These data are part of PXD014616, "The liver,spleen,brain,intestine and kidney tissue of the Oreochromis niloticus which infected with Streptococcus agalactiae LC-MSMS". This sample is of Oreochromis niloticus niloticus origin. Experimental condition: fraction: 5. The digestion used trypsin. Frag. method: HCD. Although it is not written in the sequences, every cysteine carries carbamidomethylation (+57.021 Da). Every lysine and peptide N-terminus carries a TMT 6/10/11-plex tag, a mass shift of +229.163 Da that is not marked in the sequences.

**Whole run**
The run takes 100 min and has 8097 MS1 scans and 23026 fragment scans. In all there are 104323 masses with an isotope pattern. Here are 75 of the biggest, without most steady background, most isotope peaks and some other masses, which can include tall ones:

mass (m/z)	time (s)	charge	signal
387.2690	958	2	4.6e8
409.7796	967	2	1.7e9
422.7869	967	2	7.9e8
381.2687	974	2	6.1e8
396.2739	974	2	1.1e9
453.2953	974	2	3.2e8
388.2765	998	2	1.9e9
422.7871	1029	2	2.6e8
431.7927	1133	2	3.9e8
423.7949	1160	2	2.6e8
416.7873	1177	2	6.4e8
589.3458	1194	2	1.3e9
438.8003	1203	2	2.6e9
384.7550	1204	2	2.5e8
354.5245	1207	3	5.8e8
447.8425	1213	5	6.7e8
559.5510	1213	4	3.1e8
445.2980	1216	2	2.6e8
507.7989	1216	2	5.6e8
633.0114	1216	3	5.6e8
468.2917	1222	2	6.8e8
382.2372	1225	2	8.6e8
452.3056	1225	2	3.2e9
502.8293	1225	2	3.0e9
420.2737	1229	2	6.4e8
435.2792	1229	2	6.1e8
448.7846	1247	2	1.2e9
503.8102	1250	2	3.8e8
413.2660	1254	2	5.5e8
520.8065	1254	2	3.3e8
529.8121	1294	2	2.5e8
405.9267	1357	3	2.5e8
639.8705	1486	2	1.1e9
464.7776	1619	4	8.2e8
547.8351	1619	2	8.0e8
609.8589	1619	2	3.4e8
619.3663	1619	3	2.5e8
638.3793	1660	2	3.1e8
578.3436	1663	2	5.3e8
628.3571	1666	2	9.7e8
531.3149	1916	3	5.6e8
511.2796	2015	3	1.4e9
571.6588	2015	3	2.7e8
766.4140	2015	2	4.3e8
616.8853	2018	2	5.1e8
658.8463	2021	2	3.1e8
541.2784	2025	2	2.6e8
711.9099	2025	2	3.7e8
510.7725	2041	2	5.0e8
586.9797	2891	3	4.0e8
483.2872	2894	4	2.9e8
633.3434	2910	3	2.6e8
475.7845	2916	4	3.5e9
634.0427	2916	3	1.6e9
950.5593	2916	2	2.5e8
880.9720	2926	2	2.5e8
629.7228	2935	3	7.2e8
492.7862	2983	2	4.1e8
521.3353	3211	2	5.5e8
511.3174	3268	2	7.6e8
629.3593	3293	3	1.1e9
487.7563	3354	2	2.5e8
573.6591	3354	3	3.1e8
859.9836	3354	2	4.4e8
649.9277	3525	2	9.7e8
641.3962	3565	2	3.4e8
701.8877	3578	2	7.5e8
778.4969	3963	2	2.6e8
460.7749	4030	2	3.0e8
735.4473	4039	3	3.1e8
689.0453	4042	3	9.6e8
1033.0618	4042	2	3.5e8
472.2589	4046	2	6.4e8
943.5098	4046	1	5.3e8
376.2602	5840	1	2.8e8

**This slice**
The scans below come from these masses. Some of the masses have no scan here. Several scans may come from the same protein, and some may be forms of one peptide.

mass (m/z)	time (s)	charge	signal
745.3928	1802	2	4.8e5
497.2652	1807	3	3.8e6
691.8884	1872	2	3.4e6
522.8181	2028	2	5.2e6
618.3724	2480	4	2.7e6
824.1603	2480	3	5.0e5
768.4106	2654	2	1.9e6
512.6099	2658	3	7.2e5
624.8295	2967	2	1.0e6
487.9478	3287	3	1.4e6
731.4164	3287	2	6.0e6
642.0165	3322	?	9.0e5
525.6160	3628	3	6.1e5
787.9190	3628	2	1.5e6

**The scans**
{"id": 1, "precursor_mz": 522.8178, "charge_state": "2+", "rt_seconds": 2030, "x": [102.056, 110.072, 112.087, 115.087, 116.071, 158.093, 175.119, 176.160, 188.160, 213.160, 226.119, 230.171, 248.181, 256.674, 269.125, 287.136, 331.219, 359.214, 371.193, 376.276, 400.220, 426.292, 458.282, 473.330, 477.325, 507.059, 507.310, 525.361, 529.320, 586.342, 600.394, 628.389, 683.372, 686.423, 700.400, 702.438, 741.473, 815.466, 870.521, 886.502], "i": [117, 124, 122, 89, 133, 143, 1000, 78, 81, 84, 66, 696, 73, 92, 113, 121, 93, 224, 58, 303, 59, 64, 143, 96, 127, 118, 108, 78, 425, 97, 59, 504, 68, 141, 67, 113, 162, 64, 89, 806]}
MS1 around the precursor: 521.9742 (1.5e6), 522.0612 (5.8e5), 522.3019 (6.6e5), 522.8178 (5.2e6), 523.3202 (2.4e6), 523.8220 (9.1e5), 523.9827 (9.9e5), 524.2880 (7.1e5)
Fragment ions: immonium E 102.056, immonium R-NH3 112.087, y1-NH3 158.093, y1 175.119, int(VI) 213.160, cleaved tag 230.171, y2-NH3 287.136, a1 331.219, b1 359.214, y3-NH3 400.220, b2 458.282, b3 529.320, a4 600.394, b4 628.389, y6 686.423, b5 741.473, b6 870.521
Peptide matches:
1) EVAVIER (0.99)
Protein: Metalloendopeptidase (LOC102078829, A0A669EY11)

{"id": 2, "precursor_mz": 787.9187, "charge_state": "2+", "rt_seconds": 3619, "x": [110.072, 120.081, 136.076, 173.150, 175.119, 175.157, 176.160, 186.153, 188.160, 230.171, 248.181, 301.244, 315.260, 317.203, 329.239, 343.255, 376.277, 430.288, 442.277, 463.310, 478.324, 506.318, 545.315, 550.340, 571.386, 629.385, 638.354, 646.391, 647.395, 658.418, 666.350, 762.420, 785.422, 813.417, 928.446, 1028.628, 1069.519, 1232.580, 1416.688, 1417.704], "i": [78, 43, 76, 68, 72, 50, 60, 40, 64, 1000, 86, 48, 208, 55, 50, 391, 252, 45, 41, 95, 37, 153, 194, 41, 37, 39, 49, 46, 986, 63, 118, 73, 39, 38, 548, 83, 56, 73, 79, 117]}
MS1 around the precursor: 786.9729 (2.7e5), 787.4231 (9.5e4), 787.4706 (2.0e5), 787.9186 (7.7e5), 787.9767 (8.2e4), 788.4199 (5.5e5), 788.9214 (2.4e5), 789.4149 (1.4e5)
Fragment ions: immonium F 120.081, immonium Y 136.076, cleaved tag 230.171, a1 315.260, b1 343.255, y1 376.277, y2 463.310, a2 478.324, b2 506.318, y3 550.340, y4-H2O 629.385, a3 638.354, y4 647.395, b3 666.350, y5 762.420, a4 785.422, b4 813.417, b5 928.446, y7 1069.519, y8 1232.580
Peptide matches:
1) LYCFDPSSK (0.99)
Protein: Vitelline membrane outer layer 1 homolog b (LOC109196230, A0A669BB36)

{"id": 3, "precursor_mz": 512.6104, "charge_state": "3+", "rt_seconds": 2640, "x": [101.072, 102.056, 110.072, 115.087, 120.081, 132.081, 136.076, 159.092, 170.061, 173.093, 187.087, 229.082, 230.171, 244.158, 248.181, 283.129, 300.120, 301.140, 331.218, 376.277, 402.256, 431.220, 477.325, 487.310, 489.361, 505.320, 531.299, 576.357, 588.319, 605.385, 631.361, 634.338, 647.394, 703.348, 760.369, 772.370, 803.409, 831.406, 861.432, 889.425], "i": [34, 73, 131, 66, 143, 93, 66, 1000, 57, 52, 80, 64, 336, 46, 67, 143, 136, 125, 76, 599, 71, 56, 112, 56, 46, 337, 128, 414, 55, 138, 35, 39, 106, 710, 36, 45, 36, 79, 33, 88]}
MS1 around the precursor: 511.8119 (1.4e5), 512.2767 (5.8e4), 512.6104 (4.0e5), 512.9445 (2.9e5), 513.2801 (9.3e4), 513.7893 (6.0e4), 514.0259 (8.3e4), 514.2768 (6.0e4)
Fragment ions: immonium E 102.056, immonium W 159.092, cleaved tag 230.171, y2-H2O²⁺ 244.158, b1 331.218, y1 376.277, b2 402.256, y2-H2O 487.310, y2 505.320, b3 531.299, y3 576.357, b4 588.319, y4 647.394, b5 703.348, a6 861.432, b6 889.425
Peptide matches:
1) TAEGDWAAEK (0.99)
Protein: Methanethiol oxidase (SELENBP1, A0A669D734)

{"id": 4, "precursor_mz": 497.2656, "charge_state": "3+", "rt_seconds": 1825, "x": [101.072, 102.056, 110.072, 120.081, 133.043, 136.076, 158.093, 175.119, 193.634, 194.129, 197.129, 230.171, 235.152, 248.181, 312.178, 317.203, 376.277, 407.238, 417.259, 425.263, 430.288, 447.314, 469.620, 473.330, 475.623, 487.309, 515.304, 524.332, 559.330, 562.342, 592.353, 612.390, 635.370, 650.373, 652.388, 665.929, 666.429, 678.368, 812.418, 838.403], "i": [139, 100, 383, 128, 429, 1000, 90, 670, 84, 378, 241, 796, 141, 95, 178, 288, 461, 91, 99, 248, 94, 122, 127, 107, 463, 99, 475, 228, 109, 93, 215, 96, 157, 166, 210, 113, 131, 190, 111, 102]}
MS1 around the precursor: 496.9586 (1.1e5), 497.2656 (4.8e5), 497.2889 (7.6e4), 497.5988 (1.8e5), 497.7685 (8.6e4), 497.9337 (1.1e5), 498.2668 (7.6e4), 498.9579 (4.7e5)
Fragment ions: immonium Q 101.072, immonium H 110.072, immonium C(cam) 133.043, immonium Y 136.076, y1-NH3 158.093, y1 175.119, cleaved tag 230.171, y2 312.178, b1 317.203, y3 425.263, a3 487.309, b3 515.304, y4 524.332, y5-NH3 635.370, a4 650.373, y5 652.388, b4 678.368, y6 812.418, b5 838.403
Peptide matches:
1) SPTYCQVIHR (0.99)
Protein: Methanethiol oxidase (SELENBP1, A0A669D734)

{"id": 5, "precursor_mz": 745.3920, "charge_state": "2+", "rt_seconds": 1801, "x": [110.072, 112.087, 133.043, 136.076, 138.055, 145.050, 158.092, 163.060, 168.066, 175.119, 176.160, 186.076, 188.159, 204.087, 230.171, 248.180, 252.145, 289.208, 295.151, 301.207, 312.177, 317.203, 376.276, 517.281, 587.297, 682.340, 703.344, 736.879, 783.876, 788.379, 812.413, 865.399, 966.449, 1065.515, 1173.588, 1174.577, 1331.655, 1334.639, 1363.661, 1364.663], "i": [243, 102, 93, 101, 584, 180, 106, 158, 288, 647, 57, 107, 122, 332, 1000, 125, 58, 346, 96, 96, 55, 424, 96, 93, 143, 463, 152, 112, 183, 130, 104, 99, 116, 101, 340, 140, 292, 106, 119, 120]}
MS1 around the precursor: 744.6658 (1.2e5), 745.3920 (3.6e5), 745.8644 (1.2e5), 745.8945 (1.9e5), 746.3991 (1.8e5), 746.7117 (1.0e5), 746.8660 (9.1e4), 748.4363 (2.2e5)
The same neutral mass as scan 4, at another charge and at about the same time. Shared peaks include scan 4's b1, y1, y2 and y6.
Fragment ions: immonium H 110.072, immonium R-NH3 112.087, immonium C(cam) 133.043, immonium Y 136.076, y1-NH3 158.092, y1 175.119, cleaved tag 230.171, a1 289.208, y2-NH3 295.151, y2 312.177, b1 317.203, y9²⁺ 587.297, prec-NH3²⁺ 736.879, y6 812.413, b6 966.449, b7 1065.515, y9 1173.588
Peptide matches:
1) SPTYCQVIHR (0.99)
Protein: Methanethiol oxidase (SELENBP1, A0A669D734)

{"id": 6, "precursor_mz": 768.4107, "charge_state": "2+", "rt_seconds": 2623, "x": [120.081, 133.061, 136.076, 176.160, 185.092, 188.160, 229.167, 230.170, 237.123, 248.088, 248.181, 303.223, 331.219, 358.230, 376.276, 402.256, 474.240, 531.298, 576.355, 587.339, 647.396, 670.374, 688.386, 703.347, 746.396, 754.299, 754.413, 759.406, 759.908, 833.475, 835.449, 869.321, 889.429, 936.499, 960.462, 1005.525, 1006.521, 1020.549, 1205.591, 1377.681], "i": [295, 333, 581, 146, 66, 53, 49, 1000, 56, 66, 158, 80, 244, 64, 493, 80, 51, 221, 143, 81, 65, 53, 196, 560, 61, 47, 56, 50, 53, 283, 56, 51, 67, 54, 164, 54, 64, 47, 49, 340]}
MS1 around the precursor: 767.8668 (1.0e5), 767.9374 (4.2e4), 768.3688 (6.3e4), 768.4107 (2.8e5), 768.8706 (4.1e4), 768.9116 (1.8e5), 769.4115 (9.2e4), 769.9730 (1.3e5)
The same neutral mass as scan 3, in a different charge state and at about the same time. Shared peaks include that scan's b1, b2, b3, b5, b6, y1, y3 and y4.
Fragment ions: cleaved tag 230.170, a1 303.223, b1 331.219, y1 376.276, b2 402.256, b3 531.298, y3 576.355, y4 647.396, b5 703.347, prec-H2O²⁺ 759.406, prec-H2O²⁺ M+1 759.908, y5 833.475, b6 889.429, b7 960.462, y7 1005.525, y7 M+1 1006.521, y9 1205.591
Peptide matches:
1) TAEGDWAAEK (0.99)
Protein: Methanethiol oxidase (SELENBP1, A0A669D734)

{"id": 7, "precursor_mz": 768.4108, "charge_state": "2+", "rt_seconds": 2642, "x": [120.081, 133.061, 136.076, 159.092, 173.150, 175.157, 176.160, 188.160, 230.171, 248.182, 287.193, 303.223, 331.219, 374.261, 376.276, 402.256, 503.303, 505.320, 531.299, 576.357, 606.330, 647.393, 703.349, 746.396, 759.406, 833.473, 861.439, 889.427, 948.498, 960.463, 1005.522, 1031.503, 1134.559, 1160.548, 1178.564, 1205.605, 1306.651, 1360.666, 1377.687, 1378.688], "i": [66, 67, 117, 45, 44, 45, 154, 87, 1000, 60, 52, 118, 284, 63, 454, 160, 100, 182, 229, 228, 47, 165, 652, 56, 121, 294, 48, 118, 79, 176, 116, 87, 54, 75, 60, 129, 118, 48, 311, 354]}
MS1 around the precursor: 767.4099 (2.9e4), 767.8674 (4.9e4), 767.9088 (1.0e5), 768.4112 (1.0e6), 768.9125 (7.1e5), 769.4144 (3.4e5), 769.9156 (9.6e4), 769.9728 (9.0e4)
The same precursor as scan 6 and at about the same time. The peaks in common include scan 6's b6, b7, y1, y3, y4, y5, y7 and y9.
Fragment ions: immonium W 159.092, cleaved tag 230.171, a1 303.223, b1 331.219, a2 374.261, y1 376.276, b2 402.256, a3 503.303, y2 505.320, b3 531.299, y3 576.357, y4 647.393, b5 703.349, prec-H2O²⁺ 759.406, y5 833.473, b6 889.427, y6 948.498, b7 960.463, y7 1005.522, b8 1031.503, y8 1134.559, b9 1160.548, y9 1205.605
Peptide matches:
1) TAEGDWAAEK (0.99)
Protein: Methanethiol oxidase (SELENBP1, A0A669D734)

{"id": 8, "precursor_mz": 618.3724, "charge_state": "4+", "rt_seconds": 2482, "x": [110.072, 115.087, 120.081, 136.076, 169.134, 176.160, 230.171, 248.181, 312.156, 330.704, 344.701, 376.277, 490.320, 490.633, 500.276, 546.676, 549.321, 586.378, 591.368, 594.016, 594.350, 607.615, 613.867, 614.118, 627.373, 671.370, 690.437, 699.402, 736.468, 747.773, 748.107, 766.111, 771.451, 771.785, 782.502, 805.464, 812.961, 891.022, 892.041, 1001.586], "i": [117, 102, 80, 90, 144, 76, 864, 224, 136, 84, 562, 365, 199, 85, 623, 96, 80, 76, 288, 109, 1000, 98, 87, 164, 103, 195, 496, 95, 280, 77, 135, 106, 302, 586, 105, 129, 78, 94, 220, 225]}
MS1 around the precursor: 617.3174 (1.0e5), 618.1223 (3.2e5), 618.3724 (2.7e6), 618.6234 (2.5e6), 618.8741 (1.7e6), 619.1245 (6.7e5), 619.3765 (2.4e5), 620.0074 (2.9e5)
Fragment ions: cleaved tag 230.171, int(PVD) 312.156, b5²⁺ 344.701, y1 376.277, y2 490.320, b10³⁺ 490.633, b8²⁺ 500.276, int(DLK) 586.378, y3 591.368, b13³⁺ 594.350, prec-H2O⁴⁺ 613.867, prec-NH3⁴⁺ 614.118, b14³⁺ 627.373, b5-NH3 671.370, y4 690.437, y9²⁺ 736.468, int(PVDLK) 782.502, y5 805.464, b13²⁺ 891.022, y12²⁺ 892.041, y7 1001.586
Peptide matches:
1) TSGGRPVDLKPVDVTNK (0.99)
Protein: Caldesmon 1b (I3KJ24)

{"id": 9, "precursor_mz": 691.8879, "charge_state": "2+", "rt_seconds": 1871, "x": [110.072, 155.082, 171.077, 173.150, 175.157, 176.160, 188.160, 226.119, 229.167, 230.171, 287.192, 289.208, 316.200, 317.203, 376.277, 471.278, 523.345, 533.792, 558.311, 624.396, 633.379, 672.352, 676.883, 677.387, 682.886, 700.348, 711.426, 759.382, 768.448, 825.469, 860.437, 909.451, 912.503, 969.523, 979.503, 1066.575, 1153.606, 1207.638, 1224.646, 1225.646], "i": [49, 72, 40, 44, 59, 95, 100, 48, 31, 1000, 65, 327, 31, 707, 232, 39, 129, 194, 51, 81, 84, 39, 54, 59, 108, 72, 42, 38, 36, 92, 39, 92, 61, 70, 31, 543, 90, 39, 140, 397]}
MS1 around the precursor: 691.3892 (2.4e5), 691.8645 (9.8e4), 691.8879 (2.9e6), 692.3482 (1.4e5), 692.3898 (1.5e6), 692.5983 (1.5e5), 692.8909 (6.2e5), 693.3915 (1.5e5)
Fragment ions: int(PG) 155.082, cleaved tag 230.171, a1 289.208, b1 317.203, y1 376.277, b3 471.278, y2 523.345, y9²⁺ 533.792, b4 558.311, y3 624.396, b6 672.352, prec-H2O²⁺ 682.886, y4 711.426, b7 759.382, y5 768.448, y6 825.469, b8 860.437, y7 912.503, y8 969.523, y9 1066.575
Peptide matches:
1) SPGSGGSTFK (0.99)
Protein: Caldesmon 1b (I3KJ24)

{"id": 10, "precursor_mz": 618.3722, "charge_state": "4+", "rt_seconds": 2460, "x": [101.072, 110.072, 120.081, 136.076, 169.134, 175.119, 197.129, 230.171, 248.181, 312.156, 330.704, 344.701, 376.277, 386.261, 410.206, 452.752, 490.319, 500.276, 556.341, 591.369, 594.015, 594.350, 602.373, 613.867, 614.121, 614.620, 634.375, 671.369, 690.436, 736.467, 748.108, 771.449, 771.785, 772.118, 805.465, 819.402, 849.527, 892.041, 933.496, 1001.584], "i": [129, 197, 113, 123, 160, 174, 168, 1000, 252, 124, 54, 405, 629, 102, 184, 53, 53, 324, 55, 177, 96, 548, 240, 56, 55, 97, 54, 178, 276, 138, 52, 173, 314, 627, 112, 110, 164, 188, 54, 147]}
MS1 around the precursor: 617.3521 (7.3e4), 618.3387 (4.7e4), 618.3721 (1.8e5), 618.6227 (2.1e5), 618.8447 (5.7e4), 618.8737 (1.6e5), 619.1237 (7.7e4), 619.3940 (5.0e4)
Same precursor as scan 8 and at about the same time. The peaks in common include that scan's y1, y2, y3, y4, y5, y7, y9²⁺ and y12²⁺.
Fragment ions: int(PV-CO) 169.134, int(PV) 197.129, cleaved tag 230.171, int(PVD) 312.156, b5²⁺ 344.701, y1 376.277, y2 490.319, b8²⁺ 500.276, y3 591.369, b13³⁺ 594.350, prec-H2O⁴⁺ 613.867, prec-H2O⁴⁺ M+1 614.121, b5-NH3 671.369, y4 690.436, y9²⁺ 736.467, y5 805.465, y12²⁺ 892.041, y7 1001.584
Peptide matches:
1) TSGGRPVDLKPVDVTNK (0.99)
Protein: Caldesmon 1b (I3KJ24)

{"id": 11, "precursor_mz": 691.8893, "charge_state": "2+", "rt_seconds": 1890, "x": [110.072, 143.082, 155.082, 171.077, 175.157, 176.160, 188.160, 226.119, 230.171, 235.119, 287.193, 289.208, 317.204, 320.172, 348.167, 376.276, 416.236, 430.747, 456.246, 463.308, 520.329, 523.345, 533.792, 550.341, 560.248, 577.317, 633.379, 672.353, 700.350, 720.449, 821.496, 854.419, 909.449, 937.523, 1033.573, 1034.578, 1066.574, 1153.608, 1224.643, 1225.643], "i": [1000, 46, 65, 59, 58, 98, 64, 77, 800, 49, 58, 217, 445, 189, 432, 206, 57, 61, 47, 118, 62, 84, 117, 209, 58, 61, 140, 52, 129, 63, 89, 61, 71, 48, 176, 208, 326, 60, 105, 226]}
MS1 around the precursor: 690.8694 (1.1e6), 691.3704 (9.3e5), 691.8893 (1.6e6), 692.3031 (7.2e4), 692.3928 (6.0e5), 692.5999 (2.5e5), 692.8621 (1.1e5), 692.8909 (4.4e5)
The same precursor as scan 9 and at about the same time. The peaks in common include scan 9's b1, b6, y1, y2, y9 and y9²⁺.
Fragment ions: cleaved tag 230.171, a1 289.208, b1 317.204, y1 376.276, y2 523.345, y9²⁺ 533.792, b6 672.353, y9 1066.574
Peptide matches:
1) SPGSGGSTFK (0.70)
Protein: Caldesmon 1b (I3KJ24), if the peptide is right

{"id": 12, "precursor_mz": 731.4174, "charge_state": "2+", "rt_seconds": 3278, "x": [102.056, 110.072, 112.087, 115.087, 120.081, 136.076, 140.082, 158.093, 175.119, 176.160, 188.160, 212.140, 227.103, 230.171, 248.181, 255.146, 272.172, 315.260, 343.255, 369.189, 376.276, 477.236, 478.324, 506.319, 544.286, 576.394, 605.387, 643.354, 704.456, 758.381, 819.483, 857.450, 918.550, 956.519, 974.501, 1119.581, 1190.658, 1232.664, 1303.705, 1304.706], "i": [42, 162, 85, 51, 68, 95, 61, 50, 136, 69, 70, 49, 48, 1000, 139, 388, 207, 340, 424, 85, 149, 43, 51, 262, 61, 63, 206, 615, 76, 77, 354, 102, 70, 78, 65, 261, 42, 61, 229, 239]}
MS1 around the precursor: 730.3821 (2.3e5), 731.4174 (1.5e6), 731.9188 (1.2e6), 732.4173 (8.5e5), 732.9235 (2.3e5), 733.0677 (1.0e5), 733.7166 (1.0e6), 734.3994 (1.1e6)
Fragment ions: immonium R-NH3 112.087, immonium Y 136.076, y1-NH3 158.093, y1 175.119, cleaved tag 230.171, y2-NH3 255.146, y2 272.172, a1 315.260, b1 343.255, y3-NH3 369.189, int(YVVD) 477.236, a2 478.324, b2 506.319, y5 544.286, b3 605.387, y6 643.354, b4 704.456, y7 758.381, b5 819.483, y8 857.450, b6 918.550, y9 956.519, y10 1119.581, b9 1190.658
Peptide matches:
1) IYVVDVGTNPR (0.99)
Protein: Methanethiol oxidase (SELENBP1, A0A669D734)

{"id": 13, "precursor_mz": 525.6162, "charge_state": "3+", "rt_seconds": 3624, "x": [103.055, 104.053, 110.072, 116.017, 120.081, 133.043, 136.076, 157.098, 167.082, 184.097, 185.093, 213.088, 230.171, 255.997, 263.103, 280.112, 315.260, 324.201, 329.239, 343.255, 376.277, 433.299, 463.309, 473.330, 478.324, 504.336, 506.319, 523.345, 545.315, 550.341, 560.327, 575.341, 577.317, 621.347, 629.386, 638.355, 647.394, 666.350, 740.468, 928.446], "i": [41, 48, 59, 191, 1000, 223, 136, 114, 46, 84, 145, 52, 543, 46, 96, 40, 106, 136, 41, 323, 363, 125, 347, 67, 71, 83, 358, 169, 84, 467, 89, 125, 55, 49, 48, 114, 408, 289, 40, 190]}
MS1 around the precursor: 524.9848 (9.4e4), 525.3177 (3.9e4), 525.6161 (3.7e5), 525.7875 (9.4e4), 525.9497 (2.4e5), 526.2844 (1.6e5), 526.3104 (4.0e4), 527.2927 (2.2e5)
Same neutral mass as scan 2, in a different charge state and at about the same time. Recurring here: scan 2's b1, b2, b3, b5, y1, y2, y3 and y4.
Fragment ions: immonium F 120.081, immonium C(cam) 133.043, immonium Y 136.076, int(PS-CO) 157.098, int(PS-H2O) 167.082, int(PS) 185.093, int(DP) 213.088, cleaved tag 230.171, int(FD) 263.103, a1 315.260, y4²⁺ 324.201, b1 343.255, y1 376.277, y2 463.309, a2 478.324, b2 506.319, y3 550.341, y4-H2O 629.386, a3 638.355, y4 647.394, b3 666.350, b5 928.446
Peptide matches:
1) LYCFDPSSK (0.99)
Protein: Vitelline membrane outer layer 1 homolog b (LOC109196230, A0A669BB36)

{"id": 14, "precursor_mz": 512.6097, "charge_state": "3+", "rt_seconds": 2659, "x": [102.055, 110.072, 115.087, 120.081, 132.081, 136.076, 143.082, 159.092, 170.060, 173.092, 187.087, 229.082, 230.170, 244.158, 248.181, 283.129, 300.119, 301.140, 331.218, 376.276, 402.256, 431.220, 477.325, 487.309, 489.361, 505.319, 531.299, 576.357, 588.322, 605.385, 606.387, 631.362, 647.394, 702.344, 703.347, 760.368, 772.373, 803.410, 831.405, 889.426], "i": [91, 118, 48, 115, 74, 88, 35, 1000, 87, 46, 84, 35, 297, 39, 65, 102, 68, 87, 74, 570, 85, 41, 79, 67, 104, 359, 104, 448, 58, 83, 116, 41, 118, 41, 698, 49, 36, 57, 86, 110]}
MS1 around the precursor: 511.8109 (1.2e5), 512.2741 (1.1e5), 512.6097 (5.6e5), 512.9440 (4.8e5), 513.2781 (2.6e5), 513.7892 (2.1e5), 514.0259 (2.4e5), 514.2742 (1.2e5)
The same neutral mass as scan 7, in a different charge state and at about the same time. Recurring here: that scan's b2, b3, b5, b6, y1, y2, y3 and y4.
Fragment ions: immonium E 102.055, int(AA-CO) 115.087, int(AA) 143.082, immonium W 159.092, cleaved tag 230.170, y2-H2O²⁺ 244.158, b1 331.218, y1 376.276, b2 402.256, y2-H2O 487.309, y2 505.319, b3 531.299, y3 576.357, b4 588.322, y4 647.394, b5 703.347, b6 889.426
Peptide matches:
1) TAEGDWAAEK (0.99)
Protein: Methanethiol oxidase (SELENBP1, A0A669D734)

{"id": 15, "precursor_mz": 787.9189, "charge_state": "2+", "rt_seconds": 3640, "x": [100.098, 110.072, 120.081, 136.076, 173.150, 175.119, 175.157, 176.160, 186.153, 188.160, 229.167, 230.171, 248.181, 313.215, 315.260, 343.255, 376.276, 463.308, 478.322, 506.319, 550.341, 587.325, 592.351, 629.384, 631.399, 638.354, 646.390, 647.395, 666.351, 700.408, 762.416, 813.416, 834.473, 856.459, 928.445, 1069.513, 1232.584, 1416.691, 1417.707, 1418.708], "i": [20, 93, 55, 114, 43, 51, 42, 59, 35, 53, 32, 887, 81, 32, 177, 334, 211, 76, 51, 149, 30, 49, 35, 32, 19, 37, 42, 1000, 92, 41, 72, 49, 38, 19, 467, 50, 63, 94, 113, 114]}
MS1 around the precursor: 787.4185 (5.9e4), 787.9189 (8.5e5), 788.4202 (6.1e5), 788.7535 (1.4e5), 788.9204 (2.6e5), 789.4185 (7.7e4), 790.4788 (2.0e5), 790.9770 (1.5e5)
The same precursor as scan 2 and at about the same time. Recurring here: scan 2's b5, y1, y2, y3, y4, y5, y7 and y8.
Fragment ions: immonium F 120.081, immonium Y 136.076, cleaved tag 230.171, a1 315.260, b1 343.255, y1 376.276, y2 463.308, a2 478.322, b2 506.319, y3 550.341, y4-H2O 629.384, a3 638.354, y4 647.395, b3 666.351, y5 762.416, b4 813.416, b5 928.445, y7 1069.513, y8 1232.584
Peptide matches:
1) LYCFDPSSK (0.99)
Protein: Vitelline membrane outer layer 1 homolog b (LOC109196230, A0A669BB36)

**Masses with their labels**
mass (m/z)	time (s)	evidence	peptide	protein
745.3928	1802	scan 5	SPTYCQVIHR	SELENBP1
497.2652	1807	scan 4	SPTYCQVIHR	SELENBP1
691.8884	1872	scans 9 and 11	SPGSGGSTFK	Caldesmon 1b (I3KJ24)
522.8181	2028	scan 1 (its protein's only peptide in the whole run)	EVAVIER	Metalloendopeptidase (A0A669EY11) (rests on one peptide)
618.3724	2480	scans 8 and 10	TSGGRPVDLKPVDVTNK	Caldesmon 1b (I3KJ24)
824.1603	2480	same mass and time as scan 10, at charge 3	TSGGRPVDLKPVDVTNK	Caldesmon 1b (I3KJ24)
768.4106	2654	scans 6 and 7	TAEGDWAAEK	SELENBP1
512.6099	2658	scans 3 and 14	TAEGDWAAEK	SELENBP1
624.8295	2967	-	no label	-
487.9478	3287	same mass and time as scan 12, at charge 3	IYVVDVGTNPR	SELENBP1
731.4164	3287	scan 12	IYVVDVGTNPR	SELENBP1
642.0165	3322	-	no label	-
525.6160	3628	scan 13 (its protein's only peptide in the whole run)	LYCFDPSSK	Vitelline membrane outer layer 1 homolog b (A0A669BB36) (rests on one peptide)
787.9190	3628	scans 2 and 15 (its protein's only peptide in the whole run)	LYCFDPSSK	Vitelline membrane outer layer 1 homolog b (A0A669BB36) (rests on one peptide)

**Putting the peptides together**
- Scans 3, 4, 5, 6, 7, 12 and 14: 3 peptides of Methanethiol oxidase (SELENBP1, A0A669D734). These scans cover residues 75-84, 126-136 and 296-305 of its 488 residues.
- Scans 8, 9 and 10: 2 peptides of Caldesmon 1b (I3KJ24). These scans cover residues 361-370 and 396-412 of its 438 residues. Scan 11 may belong here too.